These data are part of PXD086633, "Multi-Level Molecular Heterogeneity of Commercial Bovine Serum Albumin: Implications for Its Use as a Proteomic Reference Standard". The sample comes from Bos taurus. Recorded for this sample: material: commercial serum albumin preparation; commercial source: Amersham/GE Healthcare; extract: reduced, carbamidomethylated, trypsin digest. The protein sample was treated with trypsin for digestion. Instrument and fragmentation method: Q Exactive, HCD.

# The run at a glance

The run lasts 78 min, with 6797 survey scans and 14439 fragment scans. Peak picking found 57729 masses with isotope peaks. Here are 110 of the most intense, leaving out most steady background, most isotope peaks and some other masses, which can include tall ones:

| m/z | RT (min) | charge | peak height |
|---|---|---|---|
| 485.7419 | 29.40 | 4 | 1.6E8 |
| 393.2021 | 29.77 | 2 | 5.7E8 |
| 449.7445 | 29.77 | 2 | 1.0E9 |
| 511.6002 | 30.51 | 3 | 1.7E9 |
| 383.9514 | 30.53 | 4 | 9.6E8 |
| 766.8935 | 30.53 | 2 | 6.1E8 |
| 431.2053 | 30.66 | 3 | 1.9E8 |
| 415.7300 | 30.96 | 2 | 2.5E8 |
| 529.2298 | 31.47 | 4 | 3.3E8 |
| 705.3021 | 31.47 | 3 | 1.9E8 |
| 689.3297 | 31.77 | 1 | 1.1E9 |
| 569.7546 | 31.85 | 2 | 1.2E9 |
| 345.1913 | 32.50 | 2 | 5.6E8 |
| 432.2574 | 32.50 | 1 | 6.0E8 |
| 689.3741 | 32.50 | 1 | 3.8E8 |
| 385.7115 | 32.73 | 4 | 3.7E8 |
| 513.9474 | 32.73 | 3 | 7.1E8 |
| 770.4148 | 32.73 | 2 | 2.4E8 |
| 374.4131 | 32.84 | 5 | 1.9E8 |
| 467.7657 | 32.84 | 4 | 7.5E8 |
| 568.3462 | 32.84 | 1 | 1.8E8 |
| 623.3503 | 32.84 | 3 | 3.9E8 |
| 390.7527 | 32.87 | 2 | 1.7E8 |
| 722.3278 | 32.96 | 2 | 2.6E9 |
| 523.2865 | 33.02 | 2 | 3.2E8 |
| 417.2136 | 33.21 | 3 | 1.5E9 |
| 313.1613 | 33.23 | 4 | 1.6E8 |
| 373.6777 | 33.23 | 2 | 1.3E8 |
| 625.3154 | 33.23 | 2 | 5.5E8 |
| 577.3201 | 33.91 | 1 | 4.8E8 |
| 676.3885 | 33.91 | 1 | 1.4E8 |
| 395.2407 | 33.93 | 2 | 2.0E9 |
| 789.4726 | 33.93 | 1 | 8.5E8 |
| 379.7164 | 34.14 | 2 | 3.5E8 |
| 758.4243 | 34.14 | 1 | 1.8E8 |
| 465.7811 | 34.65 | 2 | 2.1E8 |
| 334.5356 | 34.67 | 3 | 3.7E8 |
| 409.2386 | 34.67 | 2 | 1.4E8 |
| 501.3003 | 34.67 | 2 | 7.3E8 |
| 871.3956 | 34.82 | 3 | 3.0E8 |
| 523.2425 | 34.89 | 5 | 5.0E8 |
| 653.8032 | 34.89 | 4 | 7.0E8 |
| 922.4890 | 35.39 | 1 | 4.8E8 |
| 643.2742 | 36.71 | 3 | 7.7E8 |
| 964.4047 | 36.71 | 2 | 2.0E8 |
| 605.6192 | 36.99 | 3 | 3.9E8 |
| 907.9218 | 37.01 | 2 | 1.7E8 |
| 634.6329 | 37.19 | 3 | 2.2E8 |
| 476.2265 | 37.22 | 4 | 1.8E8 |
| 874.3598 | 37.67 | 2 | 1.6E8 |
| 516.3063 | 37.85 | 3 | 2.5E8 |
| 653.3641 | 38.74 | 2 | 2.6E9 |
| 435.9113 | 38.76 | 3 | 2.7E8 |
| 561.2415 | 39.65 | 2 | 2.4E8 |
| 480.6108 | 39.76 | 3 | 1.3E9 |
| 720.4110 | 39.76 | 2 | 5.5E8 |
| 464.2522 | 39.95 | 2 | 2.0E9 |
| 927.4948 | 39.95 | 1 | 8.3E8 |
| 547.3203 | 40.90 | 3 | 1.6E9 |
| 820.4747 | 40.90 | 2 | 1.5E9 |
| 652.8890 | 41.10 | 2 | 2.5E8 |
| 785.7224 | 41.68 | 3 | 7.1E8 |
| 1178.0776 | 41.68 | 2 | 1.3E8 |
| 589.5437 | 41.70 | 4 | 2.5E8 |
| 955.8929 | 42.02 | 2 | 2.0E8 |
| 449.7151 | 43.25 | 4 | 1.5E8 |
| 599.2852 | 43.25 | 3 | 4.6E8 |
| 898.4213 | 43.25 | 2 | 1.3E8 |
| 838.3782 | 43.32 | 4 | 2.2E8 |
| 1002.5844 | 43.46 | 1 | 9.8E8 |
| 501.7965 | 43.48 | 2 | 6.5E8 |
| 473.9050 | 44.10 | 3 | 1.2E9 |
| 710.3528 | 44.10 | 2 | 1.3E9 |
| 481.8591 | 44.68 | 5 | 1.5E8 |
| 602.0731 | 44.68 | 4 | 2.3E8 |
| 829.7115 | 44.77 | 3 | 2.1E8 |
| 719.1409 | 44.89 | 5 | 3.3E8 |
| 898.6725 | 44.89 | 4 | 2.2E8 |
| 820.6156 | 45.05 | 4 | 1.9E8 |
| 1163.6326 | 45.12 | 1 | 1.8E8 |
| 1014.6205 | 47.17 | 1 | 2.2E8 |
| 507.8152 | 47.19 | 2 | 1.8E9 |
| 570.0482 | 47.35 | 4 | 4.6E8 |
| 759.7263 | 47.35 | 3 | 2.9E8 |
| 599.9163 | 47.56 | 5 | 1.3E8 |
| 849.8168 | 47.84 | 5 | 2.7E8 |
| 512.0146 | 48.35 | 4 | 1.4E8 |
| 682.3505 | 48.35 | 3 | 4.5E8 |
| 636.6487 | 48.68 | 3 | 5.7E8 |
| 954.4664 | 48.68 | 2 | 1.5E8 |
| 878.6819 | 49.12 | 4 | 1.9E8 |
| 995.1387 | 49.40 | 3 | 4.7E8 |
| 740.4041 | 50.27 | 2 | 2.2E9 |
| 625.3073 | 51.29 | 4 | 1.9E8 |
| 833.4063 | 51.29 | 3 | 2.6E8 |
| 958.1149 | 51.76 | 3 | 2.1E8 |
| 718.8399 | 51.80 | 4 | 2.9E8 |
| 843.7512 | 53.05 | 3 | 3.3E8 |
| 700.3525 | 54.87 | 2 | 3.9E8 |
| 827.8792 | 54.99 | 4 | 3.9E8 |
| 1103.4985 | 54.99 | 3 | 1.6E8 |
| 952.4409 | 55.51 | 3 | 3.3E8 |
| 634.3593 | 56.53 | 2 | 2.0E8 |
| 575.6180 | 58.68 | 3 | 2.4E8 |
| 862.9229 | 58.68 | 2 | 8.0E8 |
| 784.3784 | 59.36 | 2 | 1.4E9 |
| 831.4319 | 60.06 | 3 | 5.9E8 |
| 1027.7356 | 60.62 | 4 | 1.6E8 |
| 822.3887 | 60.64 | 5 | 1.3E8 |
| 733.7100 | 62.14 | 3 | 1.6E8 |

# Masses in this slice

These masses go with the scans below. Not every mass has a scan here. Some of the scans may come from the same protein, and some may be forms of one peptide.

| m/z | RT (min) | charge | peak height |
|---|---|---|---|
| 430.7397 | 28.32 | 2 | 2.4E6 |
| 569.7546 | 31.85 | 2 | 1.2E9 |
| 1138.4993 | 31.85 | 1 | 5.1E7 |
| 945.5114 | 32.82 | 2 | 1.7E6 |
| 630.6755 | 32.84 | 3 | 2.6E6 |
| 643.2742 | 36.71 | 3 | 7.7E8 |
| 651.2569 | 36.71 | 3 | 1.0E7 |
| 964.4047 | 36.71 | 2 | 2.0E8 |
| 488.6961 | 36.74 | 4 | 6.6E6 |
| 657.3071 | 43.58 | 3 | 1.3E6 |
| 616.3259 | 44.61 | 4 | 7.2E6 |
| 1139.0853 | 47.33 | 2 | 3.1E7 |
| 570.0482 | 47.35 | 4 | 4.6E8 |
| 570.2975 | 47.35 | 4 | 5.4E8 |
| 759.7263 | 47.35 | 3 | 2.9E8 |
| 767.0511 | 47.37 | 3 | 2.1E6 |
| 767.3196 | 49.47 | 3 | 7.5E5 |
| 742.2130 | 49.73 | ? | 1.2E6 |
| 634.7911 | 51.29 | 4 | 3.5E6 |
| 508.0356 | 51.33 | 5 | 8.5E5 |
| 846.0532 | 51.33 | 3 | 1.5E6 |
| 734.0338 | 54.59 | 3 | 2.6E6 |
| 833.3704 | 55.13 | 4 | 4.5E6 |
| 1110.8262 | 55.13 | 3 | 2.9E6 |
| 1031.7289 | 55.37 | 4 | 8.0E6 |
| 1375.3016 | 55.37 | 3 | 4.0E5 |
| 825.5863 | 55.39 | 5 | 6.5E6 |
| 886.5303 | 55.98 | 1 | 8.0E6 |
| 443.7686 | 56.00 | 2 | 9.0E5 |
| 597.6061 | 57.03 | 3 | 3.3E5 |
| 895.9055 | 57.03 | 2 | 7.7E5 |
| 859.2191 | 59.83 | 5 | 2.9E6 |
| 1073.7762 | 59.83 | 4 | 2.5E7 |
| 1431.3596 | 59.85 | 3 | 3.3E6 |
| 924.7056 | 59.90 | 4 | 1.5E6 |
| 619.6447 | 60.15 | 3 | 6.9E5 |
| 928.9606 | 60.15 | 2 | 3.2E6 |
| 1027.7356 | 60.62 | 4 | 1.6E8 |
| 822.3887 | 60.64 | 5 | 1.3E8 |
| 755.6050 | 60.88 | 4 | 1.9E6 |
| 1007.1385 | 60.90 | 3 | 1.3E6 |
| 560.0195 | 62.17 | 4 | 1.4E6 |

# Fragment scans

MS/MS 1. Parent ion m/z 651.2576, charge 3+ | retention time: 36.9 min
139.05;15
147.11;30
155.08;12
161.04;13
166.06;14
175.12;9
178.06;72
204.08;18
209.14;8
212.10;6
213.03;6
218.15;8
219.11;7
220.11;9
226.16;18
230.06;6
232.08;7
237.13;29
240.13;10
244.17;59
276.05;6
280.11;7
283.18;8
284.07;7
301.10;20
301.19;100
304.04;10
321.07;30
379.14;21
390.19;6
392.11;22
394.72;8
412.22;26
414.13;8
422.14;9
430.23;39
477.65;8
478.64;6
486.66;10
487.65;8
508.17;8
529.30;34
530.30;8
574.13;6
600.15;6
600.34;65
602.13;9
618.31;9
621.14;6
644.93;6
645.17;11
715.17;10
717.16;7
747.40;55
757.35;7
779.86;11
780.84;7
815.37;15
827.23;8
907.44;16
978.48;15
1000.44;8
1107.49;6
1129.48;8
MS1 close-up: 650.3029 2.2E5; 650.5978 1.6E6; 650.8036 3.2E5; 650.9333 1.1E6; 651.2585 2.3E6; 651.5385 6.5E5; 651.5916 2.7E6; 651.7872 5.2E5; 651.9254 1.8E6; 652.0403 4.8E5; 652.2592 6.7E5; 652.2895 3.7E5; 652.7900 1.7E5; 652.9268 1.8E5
Best hit: C(cam)C(cam)AADDKEAC(cam)FAVEGPK, carrying an aluminium ion in place of three protons (+23.958 Da) at an undetermined site
Assignment confidence: 90%
Assigned peaks: 147.11 -> y1; 155.08 -> internal GP; 204.08 -> internal C(cam)A-CO; 219.11 -> internal FA; 226.16 -> y2-H2O; 232.08 -> internal C(cam)A; 244.17 -> y2; 283.18 -> y3-H2O; 301.19 -> y3; 321.07 -> b2; 379.14 -> internal AC(cam)F; 392.11 -> b3; 412.22 -> y4-H2O; 414.13 -> b7-H2O 2+; 430.23 -> y4; 478.64 -> b8-H2O 2+; 487.65 -> b8 2+; 529.30 -> y5; 600.34 -> y6; 618.31 -> y11 2+; 747.40 -> y7; 780.84 -> y14 2+; 827.23 -> b7-H2O; 907.44 -> y8; 978.48 -> y9

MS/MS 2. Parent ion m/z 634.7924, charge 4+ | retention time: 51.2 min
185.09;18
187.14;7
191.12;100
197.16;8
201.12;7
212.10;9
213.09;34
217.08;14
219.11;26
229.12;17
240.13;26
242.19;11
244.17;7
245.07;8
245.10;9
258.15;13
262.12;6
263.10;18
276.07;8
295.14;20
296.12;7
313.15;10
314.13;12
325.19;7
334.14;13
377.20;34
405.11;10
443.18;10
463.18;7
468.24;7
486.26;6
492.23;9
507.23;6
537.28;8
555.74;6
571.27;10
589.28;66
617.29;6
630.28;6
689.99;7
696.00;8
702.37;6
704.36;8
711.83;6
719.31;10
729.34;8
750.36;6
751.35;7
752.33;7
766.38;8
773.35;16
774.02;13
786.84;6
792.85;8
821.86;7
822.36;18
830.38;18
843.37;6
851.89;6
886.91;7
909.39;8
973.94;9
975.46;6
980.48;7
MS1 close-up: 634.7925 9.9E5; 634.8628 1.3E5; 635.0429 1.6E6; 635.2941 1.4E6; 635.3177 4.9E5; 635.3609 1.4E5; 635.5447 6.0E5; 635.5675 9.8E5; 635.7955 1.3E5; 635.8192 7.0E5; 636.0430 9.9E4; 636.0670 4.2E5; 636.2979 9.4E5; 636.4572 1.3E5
Best hit: AFDEKLFTFHADIC(cam)TLPDTEK with a calcium ion in place of two protons (+37.947 Da); the site is not settled
Assignment confidence: 90%
Assigned peaks: 185.09 -> internal PD-CO; 191.12 -> a2; 213.09 -> internal PD; 217.08 -> internal DT; 219.11 -> b2; 242.19 -> internal KL; 258.15 -> y2-H2O; 263.10 -> internal FD; 295.14 -> y5 2+; 296.12 -> internal PDT-H2O; 314.13 -> internal PDT; 334.14 -> b3; 377.20 -> y3; 443.18 -> internal PDTE; 463.18 -> b4; 486.26 -> internal DEKL; 492.23 -> y4; 571.27 -> y5-H2O; 589.28 -> y5; 630.28 -> precursor-H2O 4+; 702.37 -> y6; 704.36 -> b6; 719.31 -> y12 2+; 773.35 -> y19 3+; 792.85 -> y13 2+; 822.36 -> y20 3+; 843.37 -> y14 2+; 909.39 -> b15-NH3 2+

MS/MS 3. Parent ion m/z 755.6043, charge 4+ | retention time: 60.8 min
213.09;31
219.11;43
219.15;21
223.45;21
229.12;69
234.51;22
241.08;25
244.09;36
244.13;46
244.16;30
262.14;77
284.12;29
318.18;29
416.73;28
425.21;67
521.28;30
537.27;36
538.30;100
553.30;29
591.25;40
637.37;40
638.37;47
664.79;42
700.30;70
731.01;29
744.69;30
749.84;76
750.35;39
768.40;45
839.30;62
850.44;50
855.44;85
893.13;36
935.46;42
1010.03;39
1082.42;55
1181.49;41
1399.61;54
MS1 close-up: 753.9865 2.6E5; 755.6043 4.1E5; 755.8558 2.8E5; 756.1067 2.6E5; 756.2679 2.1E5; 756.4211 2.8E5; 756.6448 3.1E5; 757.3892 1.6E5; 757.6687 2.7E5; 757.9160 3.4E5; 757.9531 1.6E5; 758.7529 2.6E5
Best hit: ATEEQLKTVMENFVAFVDKC(cam)C(cam)AADDK
Assignment confidence: 90%
Assigned peaks: 244.13 -> y2-H2O; 262.14 -> y2; 284.12 -> b3-H2O; 318.18 -> internal FVA; 591.25 -> y10 2+; 664.79 -> y11 2+; 700.30 -> y12 2+; 749.84 -> y13 2+; 839.30 -> y7; 1082.42 -> y9; 1181.49 -> y10; 1399.61 -> y12

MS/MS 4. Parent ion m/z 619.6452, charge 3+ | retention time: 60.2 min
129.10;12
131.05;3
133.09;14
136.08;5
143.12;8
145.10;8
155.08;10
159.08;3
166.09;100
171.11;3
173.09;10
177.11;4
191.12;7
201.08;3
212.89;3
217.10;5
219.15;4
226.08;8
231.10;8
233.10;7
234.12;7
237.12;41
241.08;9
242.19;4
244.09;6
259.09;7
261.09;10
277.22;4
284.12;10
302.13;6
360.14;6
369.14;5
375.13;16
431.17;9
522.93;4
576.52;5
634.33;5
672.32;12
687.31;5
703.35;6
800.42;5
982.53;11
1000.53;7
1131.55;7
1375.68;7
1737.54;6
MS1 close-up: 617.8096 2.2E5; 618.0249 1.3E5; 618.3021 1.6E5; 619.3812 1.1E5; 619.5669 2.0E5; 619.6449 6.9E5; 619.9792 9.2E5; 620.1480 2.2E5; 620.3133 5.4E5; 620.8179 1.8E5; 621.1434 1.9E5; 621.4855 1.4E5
Best hit: ATEEQLKTVMENFVAF
Assignment confidence: 99%
Assigned peaks: 143.12 -> internal VA-CO; 145.10 -> a2; 155.08 -> b2-H2O; 166.09 -> y1; 171.11 -> internal VA; 173.09 -> b2; 226.08 -> internal EN-H2O; 231.10 -> internal TE; 233.10 -> internal ME-CO; 237.12 -> y2; 241.08 -> internal EE-H2O; 242.19 -> internal LK; 244.09 -> internal EN; 259.09 -> internal EE; 261.09 -> internal ME; 284.12 -> b3-H2O; 302.13 -> b3; 360.14 -> internal TEE; 375.13 -> internal MEN; 431.17 -> b4; 672.32 -> b6; 800.42 -> b7; 982.53 -> b9-H2O; 1000.53 -> b9

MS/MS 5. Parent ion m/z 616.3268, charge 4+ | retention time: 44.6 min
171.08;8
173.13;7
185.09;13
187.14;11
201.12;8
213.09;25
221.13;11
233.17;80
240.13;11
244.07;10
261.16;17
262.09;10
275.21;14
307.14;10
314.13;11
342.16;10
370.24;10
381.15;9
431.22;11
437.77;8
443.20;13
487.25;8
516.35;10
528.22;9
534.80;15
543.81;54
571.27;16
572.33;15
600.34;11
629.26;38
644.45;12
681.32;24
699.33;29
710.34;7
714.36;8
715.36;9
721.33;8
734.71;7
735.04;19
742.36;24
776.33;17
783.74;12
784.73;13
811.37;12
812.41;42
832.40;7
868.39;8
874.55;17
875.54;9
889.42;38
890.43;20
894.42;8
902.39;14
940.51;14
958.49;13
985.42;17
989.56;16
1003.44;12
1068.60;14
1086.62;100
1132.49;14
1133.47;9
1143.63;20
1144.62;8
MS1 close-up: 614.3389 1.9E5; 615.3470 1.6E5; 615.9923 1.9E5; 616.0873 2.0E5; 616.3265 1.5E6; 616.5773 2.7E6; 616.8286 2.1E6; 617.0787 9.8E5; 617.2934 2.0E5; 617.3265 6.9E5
Best hit: LFTFH(cam)ADIC(cam)TLPDTEKQIKK
Assignment confidence: 30%
Other possibilities: LFTFHAD(cam)IC(cam)TLPDTEKQIKK (5%)
Assigned peaks for the leading candidate: 233.17 -> a2; 261.16 -> b2; 275.21 -> y2; 314.13 -> internal PDT; 370.24 -> internal KQI; 381.15 -> internal H(cam)AD; 437.77 -> y7 2+; 443.20 -> internal TFH(cam); 487.25 -> internal TEKQ; 516.35 -> y4; 528.22 -> internal FH(cam)AD; 534.80 -> y9-H2O 2+; 543.81 -> y9 2+; 571.27 -> internal PDTEK; 644.45 -> y5; 699.33 -> internal PDTEKQ; 734.71 -> y18 3+; 735.04 -> y18 3+ M+1; 783.74 -> y19 3+; 889.42 -> b7; 989.56 -> y8; 1068.60 -> y9-H2O; 1086.62 -> y9

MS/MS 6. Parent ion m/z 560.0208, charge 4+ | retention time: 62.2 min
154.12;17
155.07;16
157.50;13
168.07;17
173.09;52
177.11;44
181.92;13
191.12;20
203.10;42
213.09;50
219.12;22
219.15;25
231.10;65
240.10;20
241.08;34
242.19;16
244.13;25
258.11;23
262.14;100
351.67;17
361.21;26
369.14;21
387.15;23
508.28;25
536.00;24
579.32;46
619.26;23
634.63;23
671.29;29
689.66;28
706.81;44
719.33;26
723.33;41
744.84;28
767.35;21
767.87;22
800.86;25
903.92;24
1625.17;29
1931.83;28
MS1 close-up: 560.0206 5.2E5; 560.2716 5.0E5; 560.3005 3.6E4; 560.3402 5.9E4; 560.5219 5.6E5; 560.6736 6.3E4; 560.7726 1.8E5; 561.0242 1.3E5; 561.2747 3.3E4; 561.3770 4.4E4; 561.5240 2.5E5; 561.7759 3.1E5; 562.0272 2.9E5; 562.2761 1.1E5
Best hit: ATEEQLKTVMENFVAFVDK + a calcium ion in place of two protons (+37.947 Da) (site open)
Assignment confidence: 40%
Assigned peaks: 173.09 -> b2; 244.13 -> y2-H2O; 262.14 -> y2; 361.21 -> y3; 369.14 -> internal EEQ-H2O; 387.15 -> internal EEQ; 508.28 -> y4; 579.32 -> y5; 619.26 -> y10 2+; 706.81 -> b12 2+; 719.33 -> y12 2+

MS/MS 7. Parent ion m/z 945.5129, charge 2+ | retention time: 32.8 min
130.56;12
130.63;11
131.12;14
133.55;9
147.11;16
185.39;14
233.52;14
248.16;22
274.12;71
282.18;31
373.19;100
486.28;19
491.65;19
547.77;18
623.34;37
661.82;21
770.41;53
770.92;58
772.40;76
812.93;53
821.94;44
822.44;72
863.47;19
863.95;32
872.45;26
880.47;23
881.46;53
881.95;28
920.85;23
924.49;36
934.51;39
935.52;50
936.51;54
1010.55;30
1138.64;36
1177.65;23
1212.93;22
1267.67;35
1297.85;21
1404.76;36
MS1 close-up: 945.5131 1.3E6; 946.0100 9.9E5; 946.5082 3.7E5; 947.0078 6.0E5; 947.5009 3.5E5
Best hit: LC(cam)VLHEKTPVSEKVTK + a sodium ion in place of a proton (+21.982 Da) (site open)
Assignment confidence: 90%
Assigned peaks: 147.11 -> y1; 248.16 -> y2; 274.12 -> b2; 373.19 -> b3; 486.28 -> b4; 623.34 -> b5; 772.40 -> b13 2+; 812.93 -> b14-H2O 2+; 821.94 -> b14 2+; 822.44 -> b14 2+ M+1; 863.47 -> b15-H2O 2+; 863.95 -> b15-NH3 2+; 872.45 -> b15 2+; 880.47 -> b7; 936.51 -> precursor-H2O 2+; 1010.55 -> y9; 1138.64 -> y10; 1177.65 -> b10; 1267.67 -> y11; 1404.76 -> y12

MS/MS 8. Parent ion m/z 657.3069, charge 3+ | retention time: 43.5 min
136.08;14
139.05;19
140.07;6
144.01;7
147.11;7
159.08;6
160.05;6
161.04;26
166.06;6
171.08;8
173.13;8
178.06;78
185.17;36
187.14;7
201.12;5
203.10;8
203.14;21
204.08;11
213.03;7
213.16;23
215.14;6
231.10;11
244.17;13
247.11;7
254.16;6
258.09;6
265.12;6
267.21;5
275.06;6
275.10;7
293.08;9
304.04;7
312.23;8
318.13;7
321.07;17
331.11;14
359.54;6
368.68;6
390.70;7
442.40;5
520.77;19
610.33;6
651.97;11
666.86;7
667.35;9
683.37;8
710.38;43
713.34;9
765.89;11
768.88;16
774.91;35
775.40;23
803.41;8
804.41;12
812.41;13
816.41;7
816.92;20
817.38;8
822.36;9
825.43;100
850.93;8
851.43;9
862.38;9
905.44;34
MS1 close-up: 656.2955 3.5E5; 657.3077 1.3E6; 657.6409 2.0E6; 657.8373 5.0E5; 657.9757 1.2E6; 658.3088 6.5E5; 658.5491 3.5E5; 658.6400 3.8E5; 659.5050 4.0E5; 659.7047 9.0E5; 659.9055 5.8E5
Best hit: C(cam)C(cam)TESLVNRRPC(cam)FSAL
Assignment confidence: 90%
Assigned peaks: 203.14 -> y2; 293.08 -> a2; 318.13 -> internal TES; 321.07 -> b2; 610.33 -> y10 2+; 710.38 -> y12 2+; 765.89 -> y13-H2O 2+; 774.91 -> y13 2+; 816.92 -> y14-NH3 2+; 825.43 -> y14 2+; 905.44 -> y15 2+

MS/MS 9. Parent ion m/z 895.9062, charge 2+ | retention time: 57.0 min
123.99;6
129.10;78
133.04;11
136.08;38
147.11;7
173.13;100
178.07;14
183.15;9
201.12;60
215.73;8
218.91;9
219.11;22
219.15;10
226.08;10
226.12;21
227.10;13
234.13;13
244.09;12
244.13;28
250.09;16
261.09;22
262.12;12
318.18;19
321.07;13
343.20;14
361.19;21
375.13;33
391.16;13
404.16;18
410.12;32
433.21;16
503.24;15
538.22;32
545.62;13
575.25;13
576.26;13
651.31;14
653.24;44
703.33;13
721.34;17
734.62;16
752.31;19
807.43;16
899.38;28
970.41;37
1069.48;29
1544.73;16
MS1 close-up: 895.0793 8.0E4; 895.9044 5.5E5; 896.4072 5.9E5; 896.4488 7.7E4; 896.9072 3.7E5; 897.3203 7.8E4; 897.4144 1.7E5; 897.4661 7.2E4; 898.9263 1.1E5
Best hit: TVMENFVAFVDKC(cam)C(cam)A
Assignment confidence: 99%
Assigned peaks: 133.04 -> imm. C(cam); 173.13 -> a2; 201.12 -> b2; 250.09 -> y2; 318.18 -> internal FVA; 343.20 -> internal VDK; 361.19 -> internal NFV; 375.13 -> internal MEN; 391.16 -> internal ENF; 404.16 -> internal DKC(cam); 410.12 -> y3; 433.21 -> internal AFVD; 538.22 -> y4; 575.25 -> b5; 653.24 -> y5; 752.31 -> y6; 899.38 -> y7; 970.41 -> y8; 1069.48 -> y9

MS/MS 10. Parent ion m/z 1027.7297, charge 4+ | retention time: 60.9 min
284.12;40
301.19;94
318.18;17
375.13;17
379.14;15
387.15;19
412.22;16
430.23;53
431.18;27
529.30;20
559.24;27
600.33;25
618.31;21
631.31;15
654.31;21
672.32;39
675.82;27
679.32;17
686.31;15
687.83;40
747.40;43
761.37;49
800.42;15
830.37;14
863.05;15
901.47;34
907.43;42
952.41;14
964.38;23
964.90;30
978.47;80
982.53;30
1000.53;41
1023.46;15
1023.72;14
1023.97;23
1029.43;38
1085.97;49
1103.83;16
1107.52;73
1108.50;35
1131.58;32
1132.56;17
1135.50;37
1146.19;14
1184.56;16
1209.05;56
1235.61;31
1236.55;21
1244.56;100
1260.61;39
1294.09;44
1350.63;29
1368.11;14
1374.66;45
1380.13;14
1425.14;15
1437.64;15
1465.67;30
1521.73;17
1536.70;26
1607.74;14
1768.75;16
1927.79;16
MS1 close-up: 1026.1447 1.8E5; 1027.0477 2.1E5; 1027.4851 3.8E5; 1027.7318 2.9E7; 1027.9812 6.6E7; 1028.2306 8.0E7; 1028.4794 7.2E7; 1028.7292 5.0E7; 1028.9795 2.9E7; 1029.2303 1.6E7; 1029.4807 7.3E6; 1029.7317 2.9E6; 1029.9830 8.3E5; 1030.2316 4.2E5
Against scan 3, this peptide measures about 1088.50 Da heavier. Shifted by that mass, divided by the ion's charge: that scan's y2 to 1350.63 (y12 here), y7 to 1927.79 (y17 here), y10 2+ to 1135.50 (y20 2+ here), y11 2+ to 1209.05 (y21 2+ here), y12 2+ to 1244.56 (y22 2+ here).
Best hit: ATEEQLKTVMENFVAFVDKC(cam)C(cam)AADDKEAC(cam)FAVEGPK
Assignment confidence: 99%
Assigned peaks: 284.12 -> b3-H2O; 301.19 -> y3; 318.18 -> internal FVA; 375.13 -> internal MEN; 379.14 -> internal AC(cam)F; 387.15 -> internal EEQ; 412.22 -> y4-H2O; 430.23 -> y4; 431.18 -> b4; 529.30 -> y5; 559.24 -> b5; 600.33 -> y6; 618.31 -> y11 2+; 654.31 -> b6-H2O; 672.32 -> b6; 675.82 -> y12 2+; 679.32 -> b12-NH3 2+; 687.83 -> b12 2+; 747.40 -> y7; 761.37 -> b13 2+; 800.42 -> b7; 863.05 -> y23 3+; 901.47 -> b8; 907.43 -> y8; 978.47 -> y9; 982.53 -> b9-H2O; 1000.53 -> b9; 1023.46 -> precursor-NH3 4+; 1085.97 -> y19 2+; 1107.52 -> y10; 1131.58 -> b10; 1135.50 -> y20 2+; 1146.19 -> y30 3+; 1209.05 -> y21 2+; 1235.61 -> y11; 1244.56 -> y22 2+; 1260.61 -> b11; 1294.09 -> y23 2+; 1350.63 -> y12; 1374.66 -> b12; 1465.67 -> y13; 1521.73 -> b13; 1536.70 -> y14; 1607.74 -> y15; 1927.79 -> y17

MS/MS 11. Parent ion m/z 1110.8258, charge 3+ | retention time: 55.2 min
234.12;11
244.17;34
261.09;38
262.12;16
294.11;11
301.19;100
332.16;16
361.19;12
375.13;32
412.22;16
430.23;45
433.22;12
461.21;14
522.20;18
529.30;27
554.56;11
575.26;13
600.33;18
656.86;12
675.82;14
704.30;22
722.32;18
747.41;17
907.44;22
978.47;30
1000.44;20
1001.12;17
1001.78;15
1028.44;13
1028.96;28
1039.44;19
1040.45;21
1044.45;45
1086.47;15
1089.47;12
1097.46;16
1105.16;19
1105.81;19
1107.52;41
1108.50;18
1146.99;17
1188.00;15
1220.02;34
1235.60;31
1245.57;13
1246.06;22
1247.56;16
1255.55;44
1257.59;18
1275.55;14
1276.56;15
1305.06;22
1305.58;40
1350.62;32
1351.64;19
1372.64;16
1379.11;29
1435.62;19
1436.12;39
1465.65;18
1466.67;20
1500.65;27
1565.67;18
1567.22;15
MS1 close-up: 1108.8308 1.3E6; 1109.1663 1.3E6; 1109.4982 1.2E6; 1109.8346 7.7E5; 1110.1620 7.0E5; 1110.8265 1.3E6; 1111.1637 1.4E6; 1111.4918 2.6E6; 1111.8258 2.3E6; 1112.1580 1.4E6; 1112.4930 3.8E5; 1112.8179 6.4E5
Relative to scan 10, this peptide measures about 777.43 Da lighter. Shared peaks include that scan's y7, y8, y9, y10, y11, y12, y12 2+ and y13.
Best hit: TVMENFVAFVDKC(cam)C(cam)AADDKEAC(cam)FAVEGPK with a sodium ion in place of a proton (+21.982 Da); the site is not settled
Assignment confidence: 90%
Assigned peaks: 234.12 -> internal NF-CO; 244.17 -> y2; 261.09 -> internal ME; 262.12 -> internal NF; 301.19 -> y3; 332.16 -> b3; 361.19 -> internal NFV; 375.13 -> internal MEN; 412.22 -> y4-H2O; 430.23 -> y4; 461.21 -> b4; 522.20 -> internal MENF; 529.30 -> y5; 575.26 -> b5; 600.33 -> y6; 675.82 -> y12 2+; 704.30 -> b6-H2O; 722.32 -> b6; 747.41 -> y7; 907.44 -> y8; 978.47 -> y9; 1000.44 -> y26 3+; 1028.44 -> y18 2+; 1039.44 -> b18-H2O 2+; 1105.16 -> precursor-NH3 3+; 1107.52 -> y10; 1220.02 -> y21 2+; 1235.60 -> y11; 1255.55 -> y22 2+; 1275.55 -> b11; 1276.56 -> b11 M+1; 1305.06 -> y23 2+; 1305.58 -> y23 2+ M+1; 1350.62 -> y12; 1435.62 -> y25 2+; 1436.12 -> y25 2+ M+1; 1465.65 -> y13; 1565.67 -> y27 2+

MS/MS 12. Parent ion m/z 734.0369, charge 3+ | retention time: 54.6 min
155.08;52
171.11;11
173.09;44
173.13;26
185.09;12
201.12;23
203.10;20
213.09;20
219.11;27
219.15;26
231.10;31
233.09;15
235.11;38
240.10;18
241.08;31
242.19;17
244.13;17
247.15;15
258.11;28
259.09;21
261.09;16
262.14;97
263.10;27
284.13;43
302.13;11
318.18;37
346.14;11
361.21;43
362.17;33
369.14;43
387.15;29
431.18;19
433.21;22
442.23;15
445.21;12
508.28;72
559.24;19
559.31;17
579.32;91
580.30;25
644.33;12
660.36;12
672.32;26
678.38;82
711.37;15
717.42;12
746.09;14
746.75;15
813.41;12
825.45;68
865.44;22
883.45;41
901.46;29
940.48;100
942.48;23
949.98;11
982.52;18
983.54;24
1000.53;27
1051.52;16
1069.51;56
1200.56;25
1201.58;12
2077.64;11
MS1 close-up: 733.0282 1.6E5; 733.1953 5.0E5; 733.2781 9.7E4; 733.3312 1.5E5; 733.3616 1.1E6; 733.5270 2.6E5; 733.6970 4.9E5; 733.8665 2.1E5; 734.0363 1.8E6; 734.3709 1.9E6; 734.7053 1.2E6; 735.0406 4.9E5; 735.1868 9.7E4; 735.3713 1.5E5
Compared with scan 4, the neutral mass is about 343.18 Da heavier. The peaks in common include that scan's b2, b3, b4, b6 and b9.
Best hit: ATEEQLKTVMEN(deam)FVAFVDK
Assignment confidence: 99%
Assigned peaks: 155.08 -> b2-H2O; 171.11 -> internal VA; 173.09 -> b2; 173.13 -> internal TV-CO; 201.12 -> internal TV; 203.10 -> internal TE-CO; 213.09 -> internal TE-H2O; 219.11 -> internal AF; 219.15 -> internal FV-CO; 231.10 -> internal TE; 233.09 -> internal ME-CO; 235.11 -> internal N(deam)F-CO; 240.10 -> internal EQ-H2O; 241.08 -> internal EE-H2O; 242.19 -> internal LK; 244.13 -> y2-H2O; 247.15 -> internal FV; 258.11 -> internal EQ; 259.09 -> internal EE; 261.09 -> internal ME; 262.14 -> y2; 263.10 -> internal N(deam)F; 284.13 -> b3-H2O; 302.13 -> b3; 318.18 -> internal FVA; 361.21 -> y3; 362.17 -> internal N(deam)FV; 369.14 -> internal EEQ-H2O; 387.15 -> internal EEQ; 431.18 -> b4; 433.21 -> internal N(deam)FVA; 442.23 -> b8-H2O 2+; 508.28 -> y4; 559.24 -> b5; 579.32 -> y5; 672.32 -> b6; 678.38 -> y6; 825.45 -> y7; 883.45 -> b8-H2O; 901.46 -> b8; 940.48 -> y8; 949.98 -> y16 2+; 982.52 -> b9-H2O; 1000.53 -> b9; 1051.52 -> y9-H2O; 1069.51 -> y9; 1200.56 -> y10

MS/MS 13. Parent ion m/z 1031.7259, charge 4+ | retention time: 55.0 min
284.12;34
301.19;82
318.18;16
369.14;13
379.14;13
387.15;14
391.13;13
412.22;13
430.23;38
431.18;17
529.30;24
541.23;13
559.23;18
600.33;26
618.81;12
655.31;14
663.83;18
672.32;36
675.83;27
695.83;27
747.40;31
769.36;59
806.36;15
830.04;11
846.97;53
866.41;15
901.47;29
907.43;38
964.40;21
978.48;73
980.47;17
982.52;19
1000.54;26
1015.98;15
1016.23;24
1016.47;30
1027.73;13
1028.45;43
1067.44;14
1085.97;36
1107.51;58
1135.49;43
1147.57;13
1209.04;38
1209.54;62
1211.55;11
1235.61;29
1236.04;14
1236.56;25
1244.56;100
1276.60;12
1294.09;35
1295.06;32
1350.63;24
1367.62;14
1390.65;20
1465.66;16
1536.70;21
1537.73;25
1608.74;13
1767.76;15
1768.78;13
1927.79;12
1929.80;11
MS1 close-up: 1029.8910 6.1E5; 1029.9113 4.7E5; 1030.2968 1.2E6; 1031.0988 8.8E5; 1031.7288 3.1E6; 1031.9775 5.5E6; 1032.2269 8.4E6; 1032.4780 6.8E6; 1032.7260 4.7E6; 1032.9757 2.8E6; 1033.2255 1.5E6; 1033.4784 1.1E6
Against scan 10, this peptide measures about 15.98 Da heavier. Shared peaks include scan 10's y13, y14, y17, y19 2+, y20 2+, y21 2+, y22 2+ and y23 2+. Moved by the same mass, divided by the ion's charge: that scan's b10 to 1147.57, b11 to 1276.60, b12 to 1390.65, b12 2+ to 695.83, b13 to 1537.73.
Best hit: ATEEQLKTVM(ox)ENFVAFVDKC(cam)C(cam)AADDKEAC(cam)FAVEGPK
Assignment confidence: 99%
Assigned peaks: 284.12 -> b3-H2O; 301.19 -> y3; 318.18 -> internal FVA; 369.14 -> internal EEQ-H2O; 379.14 -> internal AC(cam)F; 387.15 -> internal EEQ; 391.13 -> internal M(ox)EN; 412.22 -> y4-H2O; 430.23 -> y4; 431.18 -> b4; 529.30 -> y5; 541.23 -> b5-H2O; 559.23 -> b5; 600.33 -> y6; 672.32 -> b6; 675.83 -> y12 2+; 695.83 -> b12 2+; 747.40 -> y7; 769.36 -> b13 2+; 806.36 -> y21 3+; 830.04 -> y22 3+; 901.47 -> b8; 907.43 -> y8; 964.40 -> y17 2+; 978.48 -> y9; 982.52 -> b9-H2O; 1000.54 -> b9; 1028.45 -> y18 2+; 1085.97 -> y19 2+; 1107.51 -> y10; 1135.49 -> y20 2+; 1147.57 -> b10; 1209.04 -> y21 2+; 1209.54 -> y21 2+ M+1; 1235.61 -> y11; 1236.04 -> y22-NH3 2+; 1244.56 -> y22 2+; 1276.60 -> b11; 1294.09 -> y23 2+; 1350.63 -> y12; 1367.62 -> y24 2+; 1390.65 -> b12; 1465.66 -> y13; 1536.70 -> y14; 1537.73 -> b13; 1767.76 -> y16; 1927.79 -> y17

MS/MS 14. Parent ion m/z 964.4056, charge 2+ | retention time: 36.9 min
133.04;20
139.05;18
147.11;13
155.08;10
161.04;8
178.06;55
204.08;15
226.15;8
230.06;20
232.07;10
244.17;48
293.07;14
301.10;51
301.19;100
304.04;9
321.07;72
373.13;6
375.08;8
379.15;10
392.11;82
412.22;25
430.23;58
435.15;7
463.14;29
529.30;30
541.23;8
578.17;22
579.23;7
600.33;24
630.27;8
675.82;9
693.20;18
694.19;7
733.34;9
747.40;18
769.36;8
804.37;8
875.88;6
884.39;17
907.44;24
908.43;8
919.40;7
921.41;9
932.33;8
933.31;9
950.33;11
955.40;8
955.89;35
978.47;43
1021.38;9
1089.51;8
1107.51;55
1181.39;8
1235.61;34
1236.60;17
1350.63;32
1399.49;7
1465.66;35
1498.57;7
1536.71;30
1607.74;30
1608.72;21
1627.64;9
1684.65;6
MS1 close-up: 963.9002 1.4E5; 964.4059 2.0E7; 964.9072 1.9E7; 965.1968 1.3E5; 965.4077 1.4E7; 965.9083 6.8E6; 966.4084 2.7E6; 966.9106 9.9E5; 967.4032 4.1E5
Against scan 1, the neutral mass is about 23.95 Da lighter. The peaks in common include that scan's y2, y3, y4, y5, y6, y7, y8 and y9.
Best hit: C(cam)C(cam)AADDKEAC(cam)FAVEGPK
Assignment confidence: 99%
Assigned peaks: 133.04 -> a1; 147.11 -> y1; 155.08 -> internal GP; 204.08 -> internal C(cam)A-CO; 226.15 -> y2-H2O; 232.07 -> internal C(cam)A; 244.17 -> y2; 293.07 -> a2; 301.19 -> y3; 321.07 -> b2; 373.13 -> internal AADD; 379.15 -> internal AC(cam)F; 392.11 -> b3; 412.22 -> y4-H2O; 430.23 -> y4; 435.15 -> a4; 463.14 -> b4; 529.30 -> y5; 578.17 -> b5; 600.33 -> y6; 675.82 -> y12 2+; 693.20 -> b6; 733.34 -> y13 2+; 747.40 -> y7; 804.37 -> y15 2+; 875.88 -> y16-NH3 2+; 884.39 -> y16 2+; 907.44 -> y8; 932.33 -> b8-H2O; 933.31 -> b8-NH3; 950.33 -> b8; 955.40 -> precursor-H2O 2+; 955.89 -> precursor-NH3 2+; 978.47 -> y9; 1021.38 -> b9; 1089.51 -> y10-H2O; 1107.51 -> y10; 1181.39 -> b10; 1235.61 -> y11; 1350.63 -> y12; 1399.49 -> b12; 1465.66 -> y13; 1498.57 -> b13; 1536.71 -> y14; 1607.74 -> y15; 1627.64 -> b14; 1684.65 -> b15

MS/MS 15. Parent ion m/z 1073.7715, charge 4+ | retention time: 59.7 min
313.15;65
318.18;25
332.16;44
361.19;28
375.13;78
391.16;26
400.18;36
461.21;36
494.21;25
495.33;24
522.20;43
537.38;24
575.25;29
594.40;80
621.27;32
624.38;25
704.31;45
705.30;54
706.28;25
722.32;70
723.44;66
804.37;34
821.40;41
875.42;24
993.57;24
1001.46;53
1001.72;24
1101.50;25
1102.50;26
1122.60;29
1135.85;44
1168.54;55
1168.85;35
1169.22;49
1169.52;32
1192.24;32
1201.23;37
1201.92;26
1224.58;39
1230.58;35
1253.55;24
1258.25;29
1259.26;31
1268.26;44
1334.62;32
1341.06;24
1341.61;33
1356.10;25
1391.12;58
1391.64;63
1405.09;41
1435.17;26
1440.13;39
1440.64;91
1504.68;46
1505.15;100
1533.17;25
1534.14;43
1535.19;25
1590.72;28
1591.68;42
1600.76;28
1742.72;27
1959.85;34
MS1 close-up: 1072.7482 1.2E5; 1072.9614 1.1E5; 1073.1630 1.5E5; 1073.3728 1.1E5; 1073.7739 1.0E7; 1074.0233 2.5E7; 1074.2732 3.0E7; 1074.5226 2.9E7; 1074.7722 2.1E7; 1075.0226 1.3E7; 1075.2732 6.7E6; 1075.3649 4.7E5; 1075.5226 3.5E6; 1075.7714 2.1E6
Compared with scan 11, the neutral mass is about 961.60 Da heavier. The peaks in common include that scan's b3, b4, b5 and b6.
Best hit: TVMENFVAFVDKC(cam)C(cam)AADDKEAC(cam)FAVEGPKLVVSTQTALA
Assignment confidence: 90%
Assigned peaks: 318.18 -> internal FVA; 332.16 -> b3; 361.19 -> internal NFV; 375.13 -> internal MEN; 391.16 -> internal ENF; 461.21 -> b4; 522.20 -> internal MENF; 537.38 -> internal PKLVV; 575.25 -> b5; 704.31 -> b6-H2O; 705.30 -> b6-NH3; 722.32 -> b6; 804.37 -> b7-NH3; 821.40 -> b7; 1101.50 -> b19 2+; 1201.23 -> b32 3+; 1440.13 -> b25 2+; 1440.64 -> b25 2+ M+1; 1504.68 -> b26 2+; 1533.17 -> b27 2+

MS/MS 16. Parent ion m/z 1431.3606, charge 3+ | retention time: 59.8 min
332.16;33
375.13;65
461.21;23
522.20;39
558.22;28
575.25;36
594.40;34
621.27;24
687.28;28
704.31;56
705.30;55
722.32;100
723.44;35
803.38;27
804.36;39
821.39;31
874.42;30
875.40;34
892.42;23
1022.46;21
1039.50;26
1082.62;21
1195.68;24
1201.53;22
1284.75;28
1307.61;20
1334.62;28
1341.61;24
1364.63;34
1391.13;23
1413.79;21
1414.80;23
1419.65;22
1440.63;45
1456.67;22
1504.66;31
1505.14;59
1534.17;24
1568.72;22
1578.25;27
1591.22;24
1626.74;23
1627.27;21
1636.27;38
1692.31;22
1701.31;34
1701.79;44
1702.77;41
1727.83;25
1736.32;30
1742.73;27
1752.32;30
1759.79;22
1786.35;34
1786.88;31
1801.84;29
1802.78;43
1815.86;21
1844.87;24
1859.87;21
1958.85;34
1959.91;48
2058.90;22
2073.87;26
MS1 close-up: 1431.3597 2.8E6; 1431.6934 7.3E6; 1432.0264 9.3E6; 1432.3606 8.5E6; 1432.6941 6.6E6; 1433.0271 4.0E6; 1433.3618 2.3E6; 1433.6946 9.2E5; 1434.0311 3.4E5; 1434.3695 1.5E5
The same neutral mass as scan 15, at another charge and at about the same time. Shared peaks include scan 15's b3, b4, b5, b6, b7 and b26 2+.
Best hit: TVMENFVAFVDKC(cam)C(cam)AADDKEAC(cam)FAVEGPKLVVSTQTALA
Assignment confidence: 90%
Assigned peaks: 332.16 -> b3; 375.13 -> internal MEN; 461.21 -> b4; 522.20 -> internal MENF; 558.22 -> b5-NH3; 575.25 -> b5; 704.31 -> b6-H2O; 705.30 -> b6-NH3; 722.32 -> b6; 803.38 -> b7-H2O; 804.36 -> b7-NH3; 821.39 -> b7; 874.42 -> b8-H2O; 875.40 -> b8-NH3; 892.42 -> b8; 1022.46 -> b9-NH3; 1039.50 -> b9; 1201.53 -> b21 2+; 1284.75 -> y13; 1413.79 -> y14; 1414.80 -> y14 M+1; 1504.66 -> b26 2+; 1568.72 -> y29-H2O 2+; 1627.27 -> y30 2+; 1692.31 -> y31-NH3 2+; 1727.83 -> y32-NH3 2+; 1736.32 -> y32 2+; 1844.87 -> b33 2+; 1958.85 -> b17; 2073.87 -> b18

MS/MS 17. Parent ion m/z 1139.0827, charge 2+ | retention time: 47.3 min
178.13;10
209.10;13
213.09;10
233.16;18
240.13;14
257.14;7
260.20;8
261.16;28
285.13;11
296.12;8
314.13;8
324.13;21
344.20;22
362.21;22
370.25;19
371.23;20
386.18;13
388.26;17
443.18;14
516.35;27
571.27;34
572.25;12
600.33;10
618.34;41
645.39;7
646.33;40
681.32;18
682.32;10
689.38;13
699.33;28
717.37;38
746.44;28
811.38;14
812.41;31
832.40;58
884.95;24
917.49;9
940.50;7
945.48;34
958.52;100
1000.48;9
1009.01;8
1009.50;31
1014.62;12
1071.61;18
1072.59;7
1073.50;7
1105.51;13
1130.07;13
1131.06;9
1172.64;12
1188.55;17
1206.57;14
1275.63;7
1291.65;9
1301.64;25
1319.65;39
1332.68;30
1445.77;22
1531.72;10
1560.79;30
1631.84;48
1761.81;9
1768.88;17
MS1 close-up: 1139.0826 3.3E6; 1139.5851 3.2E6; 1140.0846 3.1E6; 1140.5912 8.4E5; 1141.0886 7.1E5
Best hit: LFTFHADIC(cam)TLPDTEKQIK
Assignment confidence: 99%
Assigned peaks: 209.10 -> internal HA; 213.09 -> internal PD; 233.16 -> a2; 257.14 -> internal FH-CO; 260.20 -> y2; 261.16 -> b2; 285.13 -> internal FH; 296.12 -> internal PDT-H2O; 314.13 -> internal PDT; 324.13 -> internal HAD; 344.20 -> b3-H2O; 362.21 -> b3; 370.25 -> y3-H2O; 371.23 -> y3-NH3; 386.18 -> internal TFH; 388.26 -> y3; 443.18 -> internal PDTE; 516.35 -> y4; 571.27 -> internal PDTEK; 618.34 -> a5; 645.39 -> y5; 646.33 -> b5; 689.38 -> a6; 699.33 -> internal PDTEKQ; 717.37 -> b6; 746.44 -> y6; 832.40 -> b7; 884.95 -> y15 2+; 917.49 -> a8; 940.50 -> y8-H2O; 945.48 -> b8; 958.52 -> y8; 1000.48 -> b17-H2O 2+; 1009.01 -> y17 2+; 1009.50 -> b17 2+; 1071.61 -> y9; 1105.51 -> b9; 1130.07 -> precursor-H2O 2+; 1172.64 -> y10; 1188.55 -> b10-H2O; 1206.57 -> b10; 1291.65 -> a11; 1301.64 -> b11-H2O; 1319.65 -> b11; 1332.68 -> y11; 1445.77 -> y12; 1531.72 -> b13; 1560.79 -> y13; 1631.84 -> y14; 1761.81 -> b15; 1768.88 -> y15

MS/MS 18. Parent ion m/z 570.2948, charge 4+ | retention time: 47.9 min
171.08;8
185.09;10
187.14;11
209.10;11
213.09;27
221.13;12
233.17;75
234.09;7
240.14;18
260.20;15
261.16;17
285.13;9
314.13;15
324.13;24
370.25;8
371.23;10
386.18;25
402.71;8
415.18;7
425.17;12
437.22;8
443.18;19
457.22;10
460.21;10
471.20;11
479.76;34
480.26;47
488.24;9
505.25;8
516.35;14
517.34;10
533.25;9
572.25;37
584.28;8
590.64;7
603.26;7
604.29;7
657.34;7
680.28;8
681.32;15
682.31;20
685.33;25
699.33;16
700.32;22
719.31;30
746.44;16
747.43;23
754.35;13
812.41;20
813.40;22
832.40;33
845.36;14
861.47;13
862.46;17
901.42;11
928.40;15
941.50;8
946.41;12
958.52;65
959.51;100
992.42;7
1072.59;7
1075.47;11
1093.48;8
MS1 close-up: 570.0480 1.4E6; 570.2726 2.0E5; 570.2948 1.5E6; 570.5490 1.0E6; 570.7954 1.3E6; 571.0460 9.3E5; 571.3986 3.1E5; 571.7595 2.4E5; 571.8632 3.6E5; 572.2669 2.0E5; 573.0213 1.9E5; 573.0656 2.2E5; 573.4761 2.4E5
Relative to scan 17, the neutral mass is about 1.00 Da heavier. Recurring here: that scan's b2, b7 and y2. Moved by the same mass: scan 17's y4 to 517.34, y6 to 747.43, y8 to 959.51, y9 to 1072.59.
Best hit: LFTFHADIC(cam)TLPDTEKQ(deam)IK
Assignment confidence: 55%
Other possibilities: LFTFHADIC(cam)TLPDTEKQIK at M+1 (10%)
Assigned peaks for the leading candidate: 233.17 -> a2; 260.20 -> y2; 261.16 -> b2; 314.13 -> internal PDT; 324.13 -> internal HAD; 371.23 -> y3-H2O; 386.18 -> internal TFH; 437.22 -> internal HADI; 443.18 -> internal PDTE; 457.22 -> internal TFHA; 471.20 -> internal FHAD; 480.26 -> y8 2+; 488.24 -> internal TEKQ(deam); 505.25 -> y17 4+; 517.34 -> y4; 533.25 -> internal FTFH; 590.64 -> y15 3+; 700.32 -> internal PDTEKQ(deam); 747.43 -> y6; 832.40 -> b7; 862.46 -> y7; 941.50 -> y8-H2O; 959.51 -> y8; 1072.59 -> y9

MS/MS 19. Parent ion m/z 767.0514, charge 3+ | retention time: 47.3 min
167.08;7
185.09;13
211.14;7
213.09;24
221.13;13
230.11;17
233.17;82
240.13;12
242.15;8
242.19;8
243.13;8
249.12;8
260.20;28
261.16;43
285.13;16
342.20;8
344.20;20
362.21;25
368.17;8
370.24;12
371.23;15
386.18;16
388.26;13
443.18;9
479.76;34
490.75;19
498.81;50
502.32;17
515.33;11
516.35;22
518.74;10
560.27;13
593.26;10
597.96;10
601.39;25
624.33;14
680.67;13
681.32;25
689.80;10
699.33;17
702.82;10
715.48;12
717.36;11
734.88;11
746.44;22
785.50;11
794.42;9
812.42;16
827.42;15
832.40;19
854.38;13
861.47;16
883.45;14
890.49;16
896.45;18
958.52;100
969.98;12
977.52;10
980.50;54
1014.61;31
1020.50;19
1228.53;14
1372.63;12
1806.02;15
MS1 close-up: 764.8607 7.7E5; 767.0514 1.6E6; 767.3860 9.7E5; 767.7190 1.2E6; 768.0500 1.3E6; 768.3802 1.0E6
Relative to scan 17, the neutral mass is about 21.98 Da heavier. The peaks in common include scan 17's b2, b3, y2, y3, y4, y6 and y8. Shifted by that mass: that scan's b7 to 854.38, b10 to 1228.53.
Best hit: LFTFHADIC(cam)TLPDTEKQIK with a sodium ion in place of a proton (+21.982 Da) (unlocalised)
Assignment confidence: 90%
Assigned peaks: 233.17 -> a2; 242.19 -> y2-H2O; 260.20 -> y2; 261.16 -> b2; 344.20 -> b3-H2O; 362.21 -> b3; 368.17 -> internal TFH-H2O; 370.24 -> y3-H2O; 371.23 -> y3-NH3; 386.18 -> internal TFH; 388.26 -> y3; 443.18 -> internal PDTE; 479.76 -> y8 2+; 516.35 -> y4; 699.33 -> internal PDTEKQ; 746.44 -> y6; 827.42 -> y14 2+; 854.38 -> b7; 861.47 -> y7; 958.52 -> y8; 1228.53 -> b10

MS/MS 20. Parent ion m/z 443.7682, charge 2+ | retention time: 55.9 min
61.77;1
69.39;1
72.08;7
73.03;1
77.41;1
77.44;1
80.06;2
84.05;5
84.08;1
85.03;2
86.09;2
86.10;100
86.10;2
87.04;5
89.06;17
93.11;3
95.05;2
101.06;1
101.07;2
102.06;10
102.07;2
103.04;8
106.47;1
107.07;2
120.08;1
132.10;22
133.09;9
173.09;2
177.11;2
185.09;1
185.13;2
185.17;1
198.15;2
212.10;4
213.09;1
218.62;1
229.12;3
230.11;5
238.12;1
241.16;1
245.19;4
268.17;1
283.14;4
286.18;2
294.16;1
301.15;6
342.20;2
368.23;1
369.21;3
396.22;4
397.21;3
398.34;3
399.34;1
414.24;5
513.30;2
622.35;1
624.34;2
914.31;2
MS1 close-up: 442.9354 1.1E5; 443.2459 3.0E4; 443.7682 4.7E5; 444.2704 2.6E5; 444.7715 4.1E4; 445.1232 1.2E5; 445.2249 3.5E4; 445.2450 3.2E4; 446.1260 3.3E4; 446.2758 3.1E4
Best hit: QTALVELL
Assignment confidence: 99%
Assigned peaks: 72.08 -> imm. V; 84.05 -> imm. E-H2O; 86.10 -> imm. L/I; 101.07 -> a1; 102.06 -> imm. E; 132.10 -> y1; 173.09 -> internal TA; 185.13 -> internal AL; 212.10 -> b2-H2O; 213.09 -> b2-NH3; 229.12 -> internal VE; 230.11 -> b2; 245.19 -> y2; 268.17 -> internal TAL-H2O; 283.14 -> b3-H2O; 286.18 -> internal TAL; 301.15 -> b3; 342.20 -> internal LVE; 396.22 -> b4-H2O; 397.21 -> b4-NH3; 414.24 -> b4; 513.30 -> b5; 624.34 -> b6-H2O

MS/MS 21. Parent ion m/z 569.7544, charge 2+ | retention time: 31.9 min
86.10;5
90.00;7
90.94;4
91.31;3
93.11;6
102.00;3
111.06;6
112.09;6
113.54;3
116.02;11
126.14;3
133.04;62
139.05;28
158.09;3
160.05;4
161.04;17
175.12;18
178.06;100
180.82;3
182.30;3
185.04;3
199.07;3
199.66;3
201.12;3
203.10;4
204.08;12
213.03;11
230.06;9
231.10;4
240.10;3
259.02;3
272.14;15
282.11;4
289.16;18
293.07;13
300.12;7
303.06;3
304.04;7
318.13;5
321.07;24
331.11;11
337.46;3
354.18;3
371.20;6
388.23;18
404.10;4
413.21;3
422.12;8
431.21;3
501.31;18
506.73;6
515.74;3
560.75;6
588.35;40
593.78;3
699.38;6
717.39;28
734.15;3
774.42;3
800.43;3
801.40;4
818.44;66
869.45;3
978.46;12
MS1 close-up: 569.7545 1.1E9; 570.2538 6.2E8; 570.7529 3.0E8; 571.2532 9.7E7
Best hit: C(cam)C(cam)TESLVNR
Assignment confidence: 99%
Assigned peaks: 86.10 -> imm. L/I; 112.09 -> imm. R-NH3; 133.04 -> a1; 158.09 -> y1-NH3; 175.12 -> y1; 201.12 -> internal SL; 203.10 -> internal TE-CO; 231.10 -> internal TE; 272.14 -> y2-NH3; 289.16 -> y2; 293.07 -> a2; 300.12 -> internal TES-H2O; 303.06 -> b2-H2O; 318.13 -> internal TES; 321.07 -> b2; 371.20 -> y3-NH3; 388.23 -> y3; 404.10 -> b3-H2O; 422.12 -> b3; 431.21 -> internal TESL; 501.31 -> y4; 560.75 -> precursor-H2O 2+; 588.35 -> y5; 699.38 -> y6-H2O; 717.39 -> y6; 800.43 -> y7-H2O; 801.40 -> y7-NH3; 818.44 -> y7; 978.46 -> y8

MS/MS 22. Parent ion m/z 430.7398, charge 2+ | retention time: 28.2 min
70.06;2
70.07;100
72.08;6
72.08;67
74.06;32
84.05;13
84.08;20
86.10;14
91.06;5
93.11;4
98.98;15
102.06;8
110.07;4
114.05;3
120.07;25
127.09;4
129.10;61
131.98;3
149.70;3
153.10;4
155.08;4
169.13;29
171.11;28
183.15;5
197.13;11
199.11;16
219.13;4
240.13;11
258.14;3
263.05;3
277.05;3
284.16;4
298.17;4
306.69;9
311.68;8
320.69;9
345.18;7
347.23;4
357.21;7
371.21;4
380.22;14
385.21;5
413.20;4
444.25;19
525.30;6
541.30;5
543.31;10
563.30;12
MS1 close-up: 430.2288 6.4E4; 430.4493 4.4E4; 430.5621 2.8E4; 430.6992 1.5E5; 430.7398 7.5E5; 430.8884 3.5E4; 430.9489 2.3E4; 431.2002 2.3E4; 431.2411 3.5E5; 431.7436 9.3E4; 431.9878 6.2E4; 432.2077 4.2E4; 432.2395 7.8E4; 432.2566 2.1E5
Best hit: TPVSEKVT
Assignment confidence: 99%
Assigned peaks: 70.07 -> imm. P; 72.08 -> imm. V; 74.06 -> a1; 84.05 -> imm. E-H2O; 84.08 -> imm. K-NH3; 102.06 -> y1-H2O; 120.07 -> y1; 169.13 -> internal PV-CO; 171.11 -> a2; 197.13 -> internal PV; 199.11 -> b2; 219.13 -> y2; 240.13 -> internal EK-H2O; 258.14 -> internal EK; 284.16 -> internal PVS; 298.17 -> b3; 345.18 -> internal SEK; 347.23 -> y3; 357.21 -> a4; 371.21 -> b7 2+; 380.22 -> y7 2+; 385.21 -> b4; 413.20 -> internal PVSE; 444.25 -> internal VSEK; 541.30 -> internal PVSEK; 563.30 -> y5

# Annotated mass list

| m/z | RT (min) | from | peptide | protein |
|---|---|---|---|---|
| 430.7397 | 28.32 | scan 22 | TPVSEKVT | ALB |
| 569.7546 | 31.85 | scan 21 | C(cam)C(cam)TESLVNR | ALB |
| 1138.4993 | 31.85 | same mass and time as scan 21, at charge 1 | C(cam)C(cam)TESLVNR | ALB |
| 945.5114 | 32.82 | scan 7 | LC(cam)VLHEKTPVSEKVTK + a sodium ion in place of a proton (+21.982 Da) (site open) | ALB |
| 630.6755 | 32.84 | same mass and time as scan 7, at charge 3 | LC(cam)VLHEKTPVSEKVTK and a sodium ion in place of a proton (+21.982 Da), position not fixed by the fragments | ALB |
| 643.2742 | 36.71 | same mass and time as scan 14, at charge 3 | C(cam)C(cam)AADDKEAC(cam)FAVEGPK | ALB |
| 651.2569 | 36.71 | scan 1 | C(cam)C(cam)AADDKEAC(cam)FAVEGPK and an aluminium ion in place of three protons (+23.958 Da), position not fixed by the fragments | ALB |
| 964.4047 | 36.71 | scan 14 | C(cam)C(cam)AADDKEAC(cam)FAVEGPK | ALB |
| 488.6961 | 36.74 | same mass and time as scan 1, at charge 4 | C(cam)C(cam)AADDKEAC(cam)FAVEGPK plus an aluminium ion in place of three protons (+23.958 Da), site not determined | ALB |
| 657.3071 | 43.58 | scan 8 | C(cam)C(cam)TESLVNRRPC(cam)FSAL | ALB |
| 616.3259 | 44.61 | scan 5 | LFTFH(cam)ADIC(cam)TLPDTEKQIKK (only a guess) | ALB, if the peptide is right |
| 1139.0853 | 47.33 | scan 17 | LFTFHADIC(cam)TLPDTEKQIK | ALB |
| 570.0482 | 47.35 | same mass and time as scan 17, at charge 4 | LFTFHADIC(cam)TLPDTEKQIK | ALB |
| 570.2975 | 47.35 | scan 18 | LFTFHADIC(cam)TLPDTEKQ(deam)IK (uncertain) | ALB, if the peptide is right |
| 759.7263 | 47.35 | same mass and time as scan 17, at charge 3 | LFTFHADIC(cam)TLPDTEKQIK | ALB |
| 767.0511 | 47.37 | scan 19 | LFTFHADIC(cam)TLPDTEKQIK with a sodium ion in place of a proton (+21.982 Da); the site is not settled | ALB |
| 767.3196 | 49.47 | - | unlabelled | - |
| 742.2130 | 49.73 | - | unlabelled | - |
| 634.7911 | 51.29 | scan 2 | AFDEKLFTFHADIC(cam)TLPDTEK + a calcium ion in place of two protons (+37.947 Da) (site open) | ALB |
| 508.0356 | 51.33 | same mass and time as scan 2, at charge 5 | AFDEKLFTFHADIC(cam)TLPDTEK + a calcium ion in place of two protons (+37.947 Da) (site open) | ALB |
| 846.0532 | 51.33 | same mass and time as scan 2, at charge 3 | AFDEKLFTFHADIC(cam)TLPDTEK with a calcium ion in place of two protons (+37.947 Da) (unlocalised) | ALB |
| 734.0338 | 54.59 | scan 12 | ATEEQLKTVMEN(deam)FVAFVDK | ALB |
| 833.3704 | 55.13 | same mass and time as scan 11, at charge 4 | TVMENFVAFVDKC(cam)C(cam)AADDKEAC(cam)FAVEGPK + a sodium ion in place of a proton (+21.982 Da) (site open) | ALB |
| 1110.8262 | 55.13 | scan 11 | TVMENFVAFVDKC(cam)C(cam)AADDKEAC(cam)FAVEGPK and a sodium ion in place of a proton (+21.982 Da), position not fixed by the fragments | ALB |
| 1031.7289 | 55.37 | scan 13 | ATEEQLKTVM(ox)ENFVAFVDKC(cam)C(cam)AADDKEAC(cam)FAVEGPK | ALB |
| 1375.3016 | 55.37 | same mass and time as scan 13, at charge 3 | ATEEQLKTVM(ox)ENFVAFVDKC(cam)C(cam)AADDKEAC(cam)FAVEGPK | ALB |
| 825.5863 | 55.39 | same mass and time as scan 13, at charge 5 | ATEEQLKTVM(ox)ENFVAFVDKC(cam)C(cam)AADDKEAC(cam)FAVEGPK | ALB |
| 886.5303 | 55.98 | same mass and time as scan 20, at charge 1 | QTALVELL | ALB |
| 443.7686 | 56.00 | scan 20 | QTALVELL | ALB |
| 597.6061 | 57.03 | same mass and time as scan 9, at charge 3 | TVMENFVAFVDKC(cam)C(cam)A | ALB |
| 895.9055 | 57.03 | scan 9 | TVMENFVAFVDKC(cam)C(cam)A | ALB |
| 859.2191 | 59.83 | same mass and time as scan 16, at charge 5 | TVMENFVAFVDKC(cam)C(cam)AADDKEAC(cam)FAVEGPKLVVSTQTALA | ALB |
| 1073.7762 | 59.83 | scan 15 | TVMENFVAFVDKC(cam)C(cam)AADDKEAC(cam)FAVEGPKLVVSTQTALA | ALB |
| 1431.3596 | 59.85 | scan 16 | TVMENFVAFVDKC(cam)C(cam)AADDKEAC(cam)FAVEGPKLVVSTQTALA | ALB |
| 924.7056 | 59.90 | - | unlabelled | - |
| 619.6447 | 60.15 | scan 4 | ATEEQLKTVMENFVAF | ALB |
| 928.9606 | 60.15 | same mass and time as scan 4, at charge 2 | ATEEQLKTVMENFVAF | ALB |
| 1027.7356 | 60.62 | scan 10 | ATEEQLKTVMENFVAFVDKC(cam)C(cam)AADDKEAC(cam)FAVEGPK | ALB |
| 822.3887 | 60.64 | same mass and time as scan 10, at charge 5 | ATEEQLKTVMENFVAFVDKC(cam)C(cam)AADDKEAC(cam)FAVEGPK | ALB |
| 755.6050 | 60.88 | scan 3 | ATEEQLKTVMENFVAFVDKC(cam)C(cam)AADDK | ALB |
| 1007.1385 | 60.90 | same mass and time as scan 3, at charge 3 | ATEEQLKTVMENFVAFVDKC(cam)C(cam)AADDK | ALB |
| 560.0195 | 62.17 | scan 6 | ATEEQLKTVMENFVAFVDK + a calcium ion in place of two protons (+37.947 Da) (site open) (only a guess) | ALB, if the peptide is right |

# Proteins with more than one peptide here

- Scans 1, 2, 3, 4, 7, 8, 9, 10, 11, 12, 13, 14, 15, 16, 17, 19, 20, 21 and 22: 15 peptides of Albumin (ALB, P02769). These scans cover residues 483-514, 524-547, 549-556 and 562-607 of its 607 residues. Scans 5, 6 and 18 may belong here too.